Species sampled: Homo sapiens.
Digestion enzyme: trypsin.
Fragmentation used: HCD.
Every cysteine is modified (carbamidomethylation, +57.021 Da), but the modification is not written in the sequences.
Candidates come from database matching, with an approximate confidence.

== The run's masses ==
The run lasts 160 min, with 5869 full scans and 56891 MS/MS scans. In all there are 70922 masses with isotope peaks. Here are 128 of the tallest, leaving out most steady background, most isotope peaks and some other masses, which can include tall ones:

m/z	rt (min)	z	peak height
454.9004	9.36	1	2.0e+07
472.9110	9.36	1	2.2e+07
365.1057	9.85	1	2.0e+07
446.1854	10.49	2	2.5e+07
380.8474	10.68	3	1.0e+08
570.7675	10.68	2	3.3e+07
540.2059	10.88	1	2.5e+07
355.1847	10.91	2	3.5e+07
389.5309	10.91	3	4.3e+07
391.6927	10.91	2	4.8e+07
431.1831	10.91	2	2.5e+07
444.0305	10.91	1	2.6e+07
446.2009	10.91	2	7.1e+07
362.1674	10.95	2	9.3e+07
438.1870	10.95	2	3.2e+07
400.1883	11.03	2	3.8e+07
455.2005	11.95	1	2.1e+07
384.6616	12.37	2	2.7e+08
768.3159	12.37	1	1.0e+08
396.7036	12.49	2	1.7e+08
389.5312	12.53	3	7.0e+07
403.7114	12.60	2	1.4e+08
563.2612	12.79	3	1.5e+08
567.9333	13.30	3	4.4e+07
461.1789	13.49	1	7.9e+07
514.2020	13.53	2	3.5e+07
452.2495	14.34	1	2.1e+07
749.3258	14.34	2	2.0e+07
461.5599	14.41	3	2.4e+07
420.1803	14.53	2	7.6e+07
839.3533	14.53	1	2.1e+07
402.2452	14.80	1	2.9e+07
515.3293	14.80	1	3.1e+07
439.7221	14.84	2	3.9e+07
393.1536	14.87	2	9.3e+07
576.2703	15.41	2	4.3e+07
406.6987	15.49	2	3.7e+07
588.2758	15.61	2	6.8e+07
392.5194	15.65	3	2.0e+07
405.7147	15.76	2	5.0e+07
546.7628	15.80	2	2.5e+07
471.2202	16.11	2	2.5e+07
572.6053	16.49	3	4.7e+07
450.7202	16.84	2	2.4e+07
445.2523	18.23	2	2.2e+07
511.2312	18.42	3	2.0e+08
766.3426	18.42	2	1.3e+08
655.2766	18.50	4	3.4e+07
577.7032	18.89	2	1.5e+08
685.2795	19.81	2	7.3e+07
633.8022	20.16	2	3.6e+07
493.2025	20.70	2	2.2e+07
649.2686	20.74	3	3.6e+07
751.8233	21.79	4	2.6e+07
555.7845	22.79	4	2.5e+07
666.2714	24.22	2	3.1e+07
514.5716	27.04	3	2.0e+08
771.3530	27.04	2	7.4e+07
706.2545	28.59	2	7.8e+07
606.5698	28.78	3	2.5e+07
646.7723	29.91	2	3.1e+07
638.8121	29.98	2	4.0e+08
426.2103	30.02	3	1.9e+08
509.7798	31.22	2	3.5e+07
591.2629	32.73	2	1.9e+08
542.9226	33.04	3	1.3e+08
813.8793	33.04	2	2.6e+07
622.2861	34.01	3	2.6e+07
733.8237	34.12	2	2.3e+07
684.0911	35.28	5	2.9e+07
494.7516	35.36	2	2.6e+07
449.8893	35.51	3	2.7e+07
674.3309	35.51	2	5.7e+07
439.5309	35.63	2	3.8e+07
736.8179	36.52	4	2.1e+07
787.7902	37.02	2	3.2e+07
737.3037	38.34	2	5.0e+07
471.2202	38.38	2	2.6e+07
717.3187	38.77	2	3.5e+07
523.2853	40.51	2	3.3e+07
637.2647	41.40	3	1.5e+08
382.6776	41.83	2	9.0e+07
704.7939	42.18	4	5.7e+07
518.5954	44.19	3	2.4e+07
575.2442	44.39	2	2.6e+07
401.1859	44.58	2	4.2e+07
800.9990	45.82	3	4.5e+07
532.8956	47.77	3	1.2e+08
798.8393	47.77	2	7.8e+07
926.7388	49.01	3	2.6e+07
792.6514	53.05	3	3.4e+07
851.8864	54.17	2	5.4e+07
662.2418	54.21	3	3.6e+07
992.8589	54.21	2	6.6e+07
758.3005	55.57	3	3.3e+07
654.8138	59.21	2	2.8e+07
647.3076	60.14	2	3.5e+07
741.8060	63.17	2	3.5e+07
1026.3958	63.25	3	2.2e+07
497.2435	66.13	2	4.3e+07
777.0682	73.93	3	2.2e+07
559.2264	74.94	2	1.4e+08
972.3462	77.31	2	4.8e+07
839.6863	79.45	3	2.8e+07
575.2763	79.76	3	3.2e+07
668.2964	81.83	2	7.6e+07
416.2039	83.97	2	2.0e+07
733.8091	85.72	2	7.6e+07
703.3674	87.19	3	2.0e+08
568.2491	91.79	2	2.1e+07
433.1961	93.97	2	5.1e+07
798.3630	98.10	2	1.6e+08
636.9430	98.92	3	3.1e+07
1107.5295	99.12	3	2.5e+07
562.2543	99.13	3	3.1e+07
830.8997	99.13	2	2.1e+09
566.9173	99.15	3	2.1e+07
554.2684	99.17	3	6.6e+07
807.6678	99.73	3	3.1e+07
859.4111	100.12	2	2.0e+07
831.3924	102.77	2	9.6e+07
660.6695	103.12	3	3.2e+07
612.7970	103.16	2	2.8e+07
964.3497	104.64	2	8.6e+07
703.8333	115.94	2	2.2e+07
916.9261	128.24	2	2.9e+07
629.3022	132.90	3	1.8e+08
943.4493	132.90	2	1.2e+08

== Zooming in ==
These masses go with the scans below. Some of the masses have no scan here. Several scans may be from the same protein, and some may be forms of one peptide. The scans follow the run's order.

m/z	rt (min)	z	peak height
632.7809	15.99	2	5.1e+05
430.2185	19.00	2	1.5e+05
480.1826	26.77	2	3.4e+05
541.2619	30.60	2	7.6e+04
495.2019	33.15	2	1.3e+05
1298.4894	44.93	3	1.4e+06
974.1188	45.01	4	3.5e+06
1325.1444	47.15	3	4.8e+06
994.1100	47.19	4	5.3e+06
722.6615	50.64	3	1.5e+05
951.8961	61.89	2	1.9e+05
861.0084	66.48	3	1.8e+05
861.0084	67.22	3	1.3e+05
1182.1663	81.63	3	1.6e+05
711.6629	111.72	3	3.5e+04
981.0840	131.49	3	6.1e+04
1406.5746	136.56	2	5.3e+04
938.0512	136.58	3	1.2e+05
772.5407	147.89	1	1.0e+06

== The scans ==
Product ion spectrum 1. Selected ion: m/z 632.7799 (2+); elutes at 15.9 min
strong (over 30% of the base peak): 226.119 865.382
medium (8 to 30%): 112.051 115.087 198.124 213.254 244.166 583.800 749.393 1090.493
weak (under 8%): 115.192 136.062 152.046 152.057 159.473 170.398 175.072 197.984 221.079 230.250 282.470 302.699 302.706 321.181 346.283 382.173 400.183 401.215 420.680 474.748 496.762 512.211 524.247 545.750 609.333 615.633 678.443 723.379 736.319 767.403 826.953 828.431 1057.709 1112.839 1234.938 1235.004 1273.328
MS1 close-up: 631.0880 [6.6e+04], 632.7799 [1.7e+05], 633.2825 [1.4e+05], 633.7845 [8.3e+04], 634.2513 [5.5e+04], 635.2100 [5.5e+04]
Fragment ions:
m/z 244.17: y2 +PK
m/z 512.21: y4 +TS[Phospho]
m/z 865.38: y7 +PQQ
m/z 1090.49: y9 +PQ
m/z 545.75: y9^2+
m/z 175.07: b2 +SS
m/z 400.18: b4 +PQ
m/z 767.40: y7-H3PO4
m/z 496.76: y9-H3PO4^2+
m/z 382.17: b4-H2O
m/z 736.32: b7-NH3
Putative IDs:
1. SSPQPQQTS[Phospho]PK, probability 0.75
2. SSPQPQQT[Phospho]SPK, probability 0.15

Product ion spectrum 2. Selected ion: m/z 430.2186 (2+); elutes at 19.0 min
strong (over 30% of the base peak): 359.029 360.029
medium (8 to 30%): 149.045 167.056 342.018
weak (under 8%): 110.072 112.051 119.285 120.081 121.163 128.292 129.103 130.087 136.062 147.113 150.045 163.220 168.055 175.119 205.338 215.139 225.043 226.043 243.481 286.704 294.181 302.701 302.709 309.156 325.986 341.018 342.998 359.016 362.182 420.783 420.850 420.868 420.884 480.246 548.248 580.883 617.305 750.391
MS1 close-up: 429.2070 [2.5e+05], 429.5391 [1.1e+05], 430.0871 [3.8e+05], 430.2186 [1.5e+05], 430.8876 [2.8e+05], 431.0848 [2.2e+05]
Fragment ions:
m/z 147.11: y1 +K
m/z 294.18: y2 +F
m/z 480.25: y4 +GE
m/z 617.31: y5 +H
m/z 309.16: y5^2+
m/z 129.10: y1-H2O
m/z 130.09: y1-NH3
m/z 362.18: b3-H2O
m/z 548.25: b5-H2O
m/z 215.14: a2
m/z 110.07: imm H
m/z 120.08: imm F
Putative IDs:
1. ELHGEFK, probability 0.60

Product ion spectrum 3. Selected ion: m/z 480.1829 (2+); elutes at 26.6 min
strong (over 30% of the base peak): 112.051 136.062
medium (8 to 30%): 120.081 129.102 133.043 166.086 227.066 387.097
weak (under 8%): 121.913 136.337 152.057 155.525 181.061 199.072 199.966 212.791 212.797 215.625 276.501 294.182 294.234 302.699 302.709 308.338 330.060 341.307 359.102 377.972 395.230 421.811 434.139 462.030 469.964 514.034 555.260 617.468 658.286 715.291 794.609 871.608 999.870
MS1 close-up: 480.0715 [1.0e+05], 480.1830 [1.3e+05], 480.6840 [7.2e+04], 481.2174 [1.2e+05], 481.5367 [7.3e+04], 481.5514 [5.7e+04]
Fragment ions:
m/z 166.09: y1 +F
m/z 294.18: y2 +K
m/z 395.23: y3 +T
m/z 555.26: y4 +C
m/z 715.29: y5 +C
m/z 227.07: b2-H2O
m/z 387.10: b3-H2O
m/z 120.08: imm F
m/z 133.04: imm C(cam)
Putative IDs:
1. EDCCTKF, probability 0.99

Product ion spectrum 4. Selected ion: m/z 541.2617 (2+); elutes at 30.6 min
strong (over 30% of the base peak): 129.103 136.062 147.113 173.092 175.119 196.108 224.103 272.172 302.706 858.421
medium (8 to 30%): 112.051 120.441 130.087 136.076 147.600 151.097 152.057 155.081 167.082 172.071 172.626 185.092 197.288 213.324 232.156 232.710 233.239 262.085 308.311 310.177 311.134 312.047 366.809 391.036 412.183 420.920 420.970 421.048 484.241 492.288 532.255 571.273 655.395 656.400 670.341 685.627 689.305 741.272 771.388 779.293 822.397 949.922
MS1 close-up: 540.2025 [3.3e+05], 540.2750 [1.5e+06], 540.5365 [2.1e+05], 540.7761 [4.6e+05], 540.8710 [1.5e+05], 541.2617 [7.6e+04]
Fragment ions:
m/z 147.11: y1 +K
m/z 310.18: y2 +Y
m/z 484.24: y4 +SS
m/z 571.27: y5 +S
m/z 670.34: y6 +V
m/z 771.39: y7 +T
m/z 858.42: y8 +S
m/z 224.10: b3 +GS[Dehydrated]P
m/z 311.13: b4 +S
m/z 412.18: b5 +T
m/z 129.10: y1-H2O
m/z 130.09: y1-NH3
m/z 196.11: a3
m/z 532.26: parent-H2O^2+
m/z 136.08: imm Y
Putative IDs:
1. GS[Dehydrated]PSTVSSSYK, probability 0.80
2. GSPS[Dehydrated]TVSSSYK, probability 0.10

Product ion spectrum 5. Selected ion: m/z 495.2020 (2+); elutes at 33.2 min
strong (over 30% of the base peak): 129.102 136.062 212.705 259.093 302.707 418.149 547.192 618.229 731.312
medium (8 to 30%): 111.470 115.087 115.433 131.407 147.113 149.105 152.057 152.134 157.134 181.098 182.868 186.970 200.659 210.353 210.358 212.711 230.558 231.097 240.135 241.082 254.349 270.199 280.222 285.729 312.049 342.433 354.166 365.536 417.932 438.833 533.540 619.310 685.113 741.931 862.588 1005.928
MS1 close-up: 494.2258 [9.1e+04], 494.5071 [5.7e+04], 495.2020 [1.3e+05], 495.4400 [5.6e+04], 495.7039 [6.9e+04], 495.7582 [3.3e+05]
Fragment ions:
m/z 418.15: y2 +Y[Phospho]R
m/z 547.19: y3 +E
m/z 618.23: y4 +A
m/z 731.31: y5 +I
m/z 259.09: b2 +EE
m/z 241.08: b2-H2O
m/z 354.17: b3-H2O
m/z 231.10: a2
Putative IDs:
1. EEIAEY[Phospho]R, probability 0.98

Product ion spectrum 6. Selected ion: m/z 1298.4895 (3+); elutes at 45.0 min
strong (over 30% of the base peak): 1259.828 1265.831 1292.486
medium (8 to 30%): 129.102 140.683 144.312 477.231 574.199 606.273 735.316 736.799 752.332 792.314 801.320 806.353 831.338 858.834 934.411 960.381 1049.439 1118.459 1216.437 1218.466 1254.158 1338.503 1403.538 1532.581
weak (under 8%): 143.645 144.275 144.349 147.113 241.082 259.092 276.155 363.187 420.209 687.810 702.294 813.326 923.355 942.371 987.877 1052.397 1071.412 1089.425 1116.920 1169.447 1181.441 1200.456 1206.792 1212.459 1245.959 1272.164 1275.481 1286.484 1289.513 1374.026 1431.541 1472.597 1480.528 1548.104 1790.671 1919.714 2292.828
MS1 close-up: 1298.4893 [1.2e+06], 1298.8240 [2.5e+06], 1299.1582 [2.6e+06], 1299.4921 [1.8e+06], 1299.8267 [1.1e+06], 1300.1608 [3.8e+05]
Fragment ions:
m/z 147.11: y1 +K
m/z 276.16: y2 +E
m/z 363.19: y3 +S
m/z 420.21: y4 +G
m/z 477.23: y5 +G
m/z 606.27: y6 +E
m/z 735.32: y7 +E
m/z 806.35: y8 +A
m/z 934.41: y9 +Q
m/z 1049.44: y10 +D
m/z 1216.44: y11 +S[Phospho]
m/z 1472.60: y14 +GAK
m/z 736.80: y14^2+
m/z 801.32: y15^2+ +E
m/z 858.83: y16^2+ +D
m/z 923.36: y17^2+ +E
m/z 987.88: y18^2+ +E
m/z 1052.40: y19^2+ +E
m/z 1116.92: y20^2+ +E
m/z 1181.44: y21^2+ +E
m/z 1245.96: y22^2+ +E
m/z 1338.50: y24^2+ +GQ
m/z 1169.45: y31^3+
m/z 1212.46: y32^3+ +E
m/z 259.09: b2 +EE
m/z 574.20: b5 +EGE
m/z 702.29: b6 +K
m/z 831.34: b7 +E
m/z 960.38: b8 +E
m/z 1089.43: b9 +E
m/z 1218.47: b10 +E
m/z 1275.48: b11 +G
m/z 1403.54: b12 +Q
m/z 1532.58: b13 +E
m/z 1790.67: b15 +EE
m/z 1919.71: b16 +E
m/z 2292.83: b19 +EED
m/z 1480.53: b25^2+
m/z 129.10: y1-H2O
m/z 1118.46: y11-H3PO4
m/z 687.81: y14-H3PO4^2+
m/z 752.33: y15-H3PO4^2+
m/z 792.31: y15-H2O^2+
m/z 1289.51: y24-H3PO4^2+
m/z 241.08: b2-H2O
m/z 813.33: b7-H2O
m/z 942.37: b8-H2O
m/z 1071.41: b9-H2O
m/z 1200.46: b10-H2O
m/z 1374.03: b24-H3PO4^2+
m/z 1431.54: b25-H3PO4^2+
m/z 1265.83: parent-H3PO4^3+
m/z 1292.49: parent-H2O^3+
Putative IDs:
1. EEEGEKEEEEGQEEEEEEDEGAKS[Phospho]DQAEEGGSEK, probability 0.99

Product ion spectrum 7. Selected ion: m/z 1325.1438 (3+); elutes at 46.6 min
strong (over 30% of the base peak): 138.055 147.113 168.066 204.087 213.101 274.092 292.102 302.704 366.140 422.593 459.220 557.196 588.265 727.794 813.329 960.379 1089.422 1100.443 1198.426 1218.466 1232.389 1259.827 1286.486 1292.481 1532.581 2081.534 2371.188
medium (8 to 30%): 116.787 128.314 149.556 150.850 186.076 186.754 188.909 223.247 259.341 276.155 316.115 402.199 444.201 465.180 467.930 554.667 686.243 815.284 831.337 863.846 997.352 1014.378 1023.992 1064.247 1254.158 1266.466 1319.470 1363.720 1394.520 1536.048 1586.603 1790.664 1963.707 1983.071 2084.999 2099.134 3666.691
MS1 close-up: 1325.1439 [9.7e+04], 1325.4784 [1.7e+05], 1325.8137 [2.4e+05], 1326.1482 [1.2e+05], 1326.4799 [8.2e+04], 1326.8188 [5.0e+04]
Compared with scan 6, the neutral mass is about 79.96 Da heavier. The peaks in common include scan 6's b7, b8, b9, b10, b13, b15, y1 and y2. Moved by the same mass: that scan's y5 to 557.20, y6 to 686.24, y7 to 815.28, y9 to 1014.38.
Fragment ions:
m/z 147.11: y1 +K
m/z 276.16: y2 +E
m/z 557.20: y5 +GGS[Phospho]
m/z 686.24: y6 +E
m/z 815.28: y7 +E
m/z 1014.38: y9 +QA
m/z 831.34: b7
m/z 960.38: b8 +E
m/z 1089.42: b9 +E
m/z 1218.47: b10 +E
m/z 1532.58: b13 +GQE
m/z 1790.66: b15 +EE
m/z 402.20: y4-H3PO4
m/z 459.22: y5-H3PO4
m/z 588.27: y6-H3PO4
m/z 997.35: y9-NH3
m/z 1198.43: y11-H3PO4
m/z 727.79: y14-H3PO4^2+
m/z 813.33: b7-H2O
m/z 1266.47: b22-H2O^2+
m/z 1536.05: b26-NH3^2+
m/z 1292.48: parent-H3PO4^3+
m/z 1319.47: parent-NH3^3+
m/z 316.12: int. EEG
Putative IDs:
1. EEEGEKEEEEGQEEEEEEDEGAKS[Phospho]DQAEEGGS[Phospho]EK, probability 0.90

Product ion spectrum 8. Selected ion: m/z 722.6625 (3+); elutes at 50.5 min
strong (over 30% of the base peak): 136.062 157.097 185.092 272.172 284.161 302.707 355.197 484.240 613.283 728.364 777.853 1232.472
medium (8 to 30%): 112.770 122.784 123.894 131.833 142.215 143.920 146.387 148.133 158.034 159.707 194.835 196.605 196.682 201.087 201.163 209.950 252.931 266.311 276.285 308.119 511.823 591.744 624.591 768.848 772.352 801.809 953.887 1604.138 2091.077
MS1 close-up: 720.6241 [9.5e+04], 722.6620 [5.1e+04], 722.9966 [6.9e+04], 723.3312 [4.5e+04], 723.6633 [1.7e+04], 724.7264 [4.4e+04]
Fragment ions:
m/z 272.17: y2 +PR
m/z 185.09: b2 +SP
m/z 284.16: b3 +V
m/z 355.20: b4 +A
m/z 484.24: b5 +E
m/z 613.28: b6 +E
m/z 728.36: y16-H3PO4^2+
m/z 157.10: a2
m/z 201.09: int. AE
Putative IDs:
1. SPVAEEPGGGGSSSSEAKLS[Phospho]PR, probability 0.70
2. SPVAEEPGGGGSSSS[Phospho]EAKLSPR, probability 0.05
3. SPVAEEPGGGGSSS[Phospho]SEAKLSPR, probability 0.05
4. SPVAEEPGGGGSS[Phospho]SSEAKLSPR, probability 0.05

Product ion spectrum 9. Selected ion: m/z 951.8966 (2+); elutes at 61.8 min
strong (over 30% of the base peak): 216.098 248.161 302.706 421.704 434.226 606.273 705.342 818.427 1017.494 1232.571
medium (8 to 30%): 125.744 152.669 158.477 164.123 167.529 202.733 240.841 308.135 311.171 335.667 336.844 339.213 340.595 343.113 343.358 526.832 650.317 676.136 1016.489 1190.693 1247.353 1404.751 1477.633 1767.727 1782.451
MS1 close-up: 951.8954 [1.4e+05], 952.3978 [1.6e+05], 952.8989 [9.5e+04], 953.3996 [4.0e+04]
Fragment ions:
m/z 248.16: y2 +TK
m/z 434.23: y4 +GE
m/z 606.27: y6 +GD
m/z 705.34: y7 +V
m/z 818.43: y8 +I
m/z 1016.49: y10-H3PO4
m/z 311.17: b3-H2O
m/z 1017.49: y10-H3PO4 isotope
Putative IDs:
1. ISQSEDEES[Phospho]IVGDGETK, probability 0.40
2. ISQS[Phospho]EDEESIVGDGETK, probability 0.30
3. IS[Phospho]QSEDEESIVGDGETK, probability 0.20

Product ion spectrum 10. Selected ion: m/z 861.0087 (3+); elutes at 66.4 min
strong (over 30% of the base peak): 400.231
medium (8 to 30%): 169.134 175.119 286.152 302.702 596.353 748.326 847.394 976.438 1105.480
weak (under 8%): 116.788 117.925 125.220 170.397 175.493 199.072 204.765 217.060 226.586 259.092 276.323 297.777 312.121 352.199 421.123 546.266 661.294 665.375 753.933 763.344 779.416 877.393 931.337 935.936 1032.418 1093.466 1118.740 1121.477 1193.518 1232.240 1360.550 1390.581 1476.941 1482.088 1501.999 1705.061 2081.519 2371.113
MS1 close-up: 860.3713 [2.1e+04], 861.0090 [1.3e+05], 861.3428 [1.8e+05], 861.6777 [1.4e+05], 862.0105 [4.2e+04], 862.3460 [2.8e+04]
Fragment ions:
m/z 175.12: y1 +R
m/z 400.23: y3 +PQ
m/z 596.35: y5 +PV
m/z 763.34: y6 +S[Phospho]
m/z 877.39: y7 +N
m/z 1093.47: y9 +SE
m/z 286.15: b2 +RE
m/z 546.27: b4 +PY
m/z 661.29: b5 +D
m/z 748.33: b6 +S
m/z 847.39: b7 +V
m/z 976.44: b8 +E
m/z 1105.48: b9 +E
m/z 665.38: y6-H3PO4
m/z 779.42: y7-H3PO4
m/z 1390.58: b12-H3PO4
m/z 259.09: int. EE
Putative IDs:
1. REPYDSVEESS[Phospho]ESENS[Phospho]PVPQR, probability 0.50
2. REPYDSVEES[Phospho]SESENS[Phospho]PVPQR, probability 0.45

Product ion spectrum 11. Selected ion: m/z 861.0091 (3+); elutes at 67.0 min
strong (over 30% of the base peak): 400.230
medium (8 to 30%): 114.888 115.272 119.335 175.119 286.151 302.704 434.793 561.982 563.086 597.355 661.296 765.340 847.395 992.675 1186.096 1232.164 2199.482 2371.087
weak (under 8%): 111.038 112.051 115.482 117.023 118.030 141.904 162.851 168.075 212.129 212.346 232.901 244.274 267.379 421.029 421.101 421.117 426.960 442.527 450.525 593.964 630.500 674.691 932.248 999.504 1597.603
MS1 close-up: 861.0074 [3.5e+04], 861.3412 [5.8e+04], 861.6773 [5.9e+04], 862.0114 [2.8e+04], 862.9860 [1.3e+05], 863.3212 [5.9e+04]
Fragment ions:
m/z 175.12: y1 +R
m/z 400.23: y3 +PQ
m/z 286.15: b2 +RE
m/z 661.30: b5 +PYD
m/z 847.40: b7 +SV
Putative IDs:
1. REPYDSVEES[Phospho]SESENS[Phospho]PVPQR, probability 0.25
2. REPYDSVEESS[Phospho]ESENS[Phospho]PVPQR, probability 0.20
3. REPYDSVEESSES[Phospho]ENS[Phospho]PVPQR, probability 0.20
4. REPYDSVEES[Phospho]SES[Phospho]ENSPVPQR, probability 0.10

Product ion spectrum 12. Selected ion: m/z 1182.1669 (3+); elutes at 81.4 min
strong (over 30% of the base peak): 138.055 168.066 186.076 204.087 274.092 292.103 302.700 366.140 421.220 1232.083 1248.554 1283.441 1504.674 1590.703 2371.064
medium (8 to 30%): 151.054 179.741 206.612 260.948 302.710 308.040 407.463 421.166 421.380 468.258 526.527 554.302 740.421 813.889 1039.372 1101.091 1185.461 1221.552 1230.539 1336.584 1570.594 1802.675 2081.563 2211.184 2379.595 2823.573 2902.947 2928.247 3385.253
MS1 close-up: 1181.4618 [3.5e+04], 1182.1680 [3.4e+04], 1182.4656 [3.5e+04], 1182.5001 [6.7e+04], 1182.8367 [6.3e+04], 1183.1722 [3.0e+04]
Fragment ions:
m/z 468.26: y4
m/z 1039.37: y9
m/z 1283.44: y11 +DE
m/z 1570.59: y14 +SSL
m/z 1248.55: b13
m/z 1590.70: b17
m/z 1185.46: y11-H3PO4
m/z 1230.54: b13-H2O
Putative IDs:
1. GEGSSSLHASSFTPGTSPTSVSSLDEDSDSS[Phospho]PSHK, probability 0.35
2. GEGSSSLHASSFTPGTSPTSVSSLDEDSDS[Phospho]SPSHK, probability 0.10
3. GEGSSSLHASSFTPGTSPTSVSSLDEDS[Phospho]DSSPSHK, probability 0.10

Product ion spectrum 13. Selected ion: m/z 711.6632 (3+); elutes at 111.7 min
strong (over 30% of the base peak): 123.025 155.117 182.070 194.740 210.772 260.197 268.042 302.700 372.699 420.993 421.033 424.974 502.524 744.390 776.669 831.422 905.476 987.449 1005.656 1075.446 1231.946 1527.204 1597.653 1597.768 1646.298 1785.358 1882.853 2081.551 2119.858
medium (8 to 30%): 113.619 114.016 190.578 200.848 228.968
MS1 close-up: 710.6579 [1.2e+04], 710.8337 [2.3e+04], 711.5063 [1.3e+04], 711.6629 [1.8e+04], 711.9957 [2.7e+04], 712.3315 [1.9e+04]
Fragment ions:
m/z 744.39: y6
m/z 372.70: y6^2+
m/z 831.42: y7 +S
m/z 987.45: b9
Putative IDs:
1. T[Phospho]PPSNLSPIEDASPTEELR, probability 0.35
2. TPPSNLS[Phospho]PIEDASPTEELR, probability 0.20

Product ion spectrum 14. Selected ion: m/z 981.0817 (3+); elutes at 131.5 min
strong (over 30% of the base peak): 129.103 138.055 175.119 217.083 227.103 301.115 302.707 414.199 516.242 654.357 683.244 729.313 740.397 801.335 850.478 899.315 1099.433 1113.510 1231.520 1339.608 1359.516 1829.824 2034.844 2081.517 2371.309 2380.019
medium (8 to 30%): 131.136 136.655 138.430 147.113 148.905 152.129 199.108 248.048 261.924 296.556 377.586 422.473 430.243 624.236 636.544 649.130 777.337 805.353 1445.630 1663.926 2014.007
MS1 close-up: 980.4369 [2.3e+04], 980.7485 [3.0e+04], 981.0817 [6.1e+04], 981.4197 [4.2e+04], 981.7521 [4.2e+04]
Fragment ions:
m/z 175.12: y1 +R
m/z 516.24: y4 +PED
m/z 683.24: y5 +S[Phospho]
m/z 899.32: y7 +TD
m/z 1099.43: y9 +SL
m/z 1359.52: y11 +ME
m/z 740.40: b6
m/z 1113.51: b9 +DEE
m/z 1339.61: b11 +PE
m/z 729.31: int. PELEME
Putative IDs:
1. KTSLYFDEEPELEMESLTDS[Phospho]PEDR selected as M+1, probability 0.90

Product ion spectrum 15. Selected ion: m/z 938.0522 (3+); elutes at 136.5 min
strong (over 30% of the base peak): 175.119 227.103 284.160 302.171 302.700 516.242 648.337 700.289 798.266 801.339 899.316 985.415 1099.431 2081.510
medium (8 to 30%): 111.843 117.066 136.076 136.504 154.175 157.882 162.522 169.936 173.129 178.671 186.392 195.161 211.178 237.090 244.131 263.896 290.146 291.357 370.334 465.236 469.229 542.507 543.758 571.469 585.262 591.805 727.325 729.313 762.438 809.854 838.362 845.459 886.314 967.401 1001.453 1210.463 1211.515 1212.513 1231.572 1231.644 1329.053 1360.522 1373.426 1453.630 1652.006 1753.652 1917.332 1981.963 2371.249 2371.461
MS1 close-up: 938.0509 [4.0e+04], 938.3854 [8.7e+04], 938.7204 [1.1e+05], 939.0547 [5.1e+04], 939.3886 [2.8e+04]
Fragment ions:
m/z 175.12: y1 +R
m/z 290.15: y2 +D
m/z 516.24: y4 +PE
m/z 798.27: y6 +DS[Phospho]
m/z 899.32: y7 +T
m/z 1099.43: y9 +SL
m/z 302.17: b3 +TSL
m/z 465.24: b4 +Y
m/z 727.33: b6 +FD
m/z 985.42: b8 +EE
m/z 1211.52: b10 +PE
m/z 1453.63: b12 +LE
m/z 585.26: y5-H3PO4
m/z 700.29: y6-H3PO4
m/z 1001.45: y9-H3PO4
m/z 1210.46: y10-H2O
m/z 284.16: b3-H2O
m/z 838.36: b7-H2O
m/z 967.40: b8-H2O
m/z 227.10: int. EP
m/z 469.23: int. EPEL
m/z 729.31: int. PELEME
m/z 136.08: imm Y
Putative IDs:
1. TSLYFDEEPELEMESLTDS[Phospho]PEDR, probability 0.99

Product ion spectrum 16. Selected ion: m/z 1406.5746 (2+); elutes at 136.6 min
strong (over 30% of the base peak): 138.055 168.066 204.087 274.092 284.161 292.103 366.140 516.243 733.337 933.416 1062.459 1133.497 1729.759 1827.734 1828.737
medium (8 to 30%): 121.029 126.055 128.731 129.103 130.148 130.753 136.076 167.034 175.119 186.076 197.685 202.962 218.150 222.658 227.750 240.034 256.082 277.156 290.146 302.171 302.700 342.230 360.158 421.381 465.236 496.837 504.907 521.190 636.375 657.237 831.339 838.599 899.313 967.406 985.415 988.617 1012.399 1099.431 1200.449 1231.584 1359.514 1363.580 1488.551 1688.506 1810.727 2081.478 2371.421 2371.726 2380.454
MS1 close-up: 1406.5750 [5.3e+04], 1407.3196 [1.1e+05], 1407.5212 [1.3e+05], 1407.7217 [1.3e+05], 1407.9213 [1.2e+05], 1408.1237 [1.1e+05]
Same neutral mass as scan 15, in a different charge state and at about the same time. Recurring here: scan 15's b3, b4, b8, y1, y2, y4, y7 and y9.
Fragment ions:
m/z 175.12: y1 +R
m/z 290.15: y2 +D
m/z 516.24: y4 +PE
m/z 899.31: y7 +TDS[Phospho]
m/z 1012.40: y8 +L
m/z 1099.43: y9 +S
m/z 1359.51: y11 +ME
m/z 1488.55: y12 +E
m/z 1827.73: y15 +PEL
m/z 302.17: b3 +TSL
m/z 465.24: b4 +Y
m/z 985.42: b8
m/z 1729.76: y15-H3PO4
m/z 284.16: b3-H2O
m/z 967.41: b8-H2O
m/z 521.19: int. FDEE
m/z 136.08: imm Y
m/z 1828.74: y15 isotope
Putative IDs:
1. TSLYFDEEPELEMESLTDS[Phospho]PEDR, probability 0.90
2. TSLYFDEEPELEMESLT[Phospho]DSPEDR, probability 0.05

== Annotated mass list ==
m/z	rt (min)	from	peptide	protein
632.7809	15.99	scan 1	SSPQPQQTS[Phospho]PK (site uncertain)	PCLO
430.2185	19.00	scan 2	ELHGEFK (uncertain)	GPM6B, if the peptide is right
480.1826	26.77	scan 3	EDCCTKF	GPM6B
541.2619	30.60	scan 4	GS[Dehydrated]PSTVSSSYK (site uncertain)	NEFM
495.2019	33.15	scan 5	EEIAEY[Phospho]R	NEFM
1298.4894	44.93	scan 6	EEEGEKEEEEGQEEEEEEDEGAKS[Phospho]DQAEEGGSEK	NEFM
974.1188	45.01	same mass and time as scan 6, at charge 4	EEEGEKEEEEGQEEEEEEDEGAKS[Phospho]DQAEEGGSEK	NEFM
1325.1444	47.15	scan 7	EEEGEKEEEEGQEEEEEEDEGAKS[Phospho]DQAEEGGS[Phospho]EK	NEFM
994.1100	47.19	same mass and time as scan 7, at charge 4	EEEGEKEEEEGQEEEEEEDEGAKS[Phospho]DQAEEGGS[Phospho]EK	NEFM
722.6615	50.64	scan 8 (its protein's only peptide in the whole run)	SPVAEEPGGGGSSSSEAKLS[Phospho]PR (site uncertain)	SH3BP5L (rests on one peptide)
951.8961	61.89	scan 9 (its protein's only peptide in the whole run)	ISQSEDEES[Phospho]IVGDGETK (site uncertain)	SNN (rests on one peptide)
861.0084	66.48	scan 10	REPYDSVEESS[Phospho]ESENS[Phospho]PVPQR (site uncertain)	PCLO
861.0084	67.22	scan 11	REPYDSVEES[Phospho]SESENS[Phospho]PVPQR (only a guess)	PCLO, if the peptide is right
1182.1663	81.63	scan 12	GEGSSSLHASSFTPGTSPTSVSSLDEDSDSS[Phospho]PSHK (only a guess)	PCLO, if the peptide is right
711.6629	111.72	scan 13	T[Phospho]PPSNLSPIEDASPTEELR (only a guess)	PCLO (or a close relative), if the peptide is right
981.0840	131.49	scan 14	KTSLYFDEEPELEMESLTDS[Phospho]PEDR selected as M+1	PCLO
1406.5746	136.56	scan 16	TSLYFDEEPELEMESLTDS[Phospho]PEDR (site uncertain)	PCLO
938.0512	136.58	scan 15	TSLYFDEEPELEMESLTDS[Phospho]PEDR	PCLO
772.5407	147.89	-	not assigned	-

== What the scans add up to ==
- Scans 1, 10, 14, 15 and 16: 4 peptides of Protein piccolo (PCLO, Q9Y6V0). These scans cover residues 675-685, 1507-1527 and 1688-1711 of its 5142 residues. Scans 11, 12 and 13 may belong here too.
- Scans 4, 5, 6 and 7: 3 peptides of Neurofilament medium polypeptide (NEFM, P07197). These scans cover residues 43-53, 315-321 and 522-555 of its 916 residues.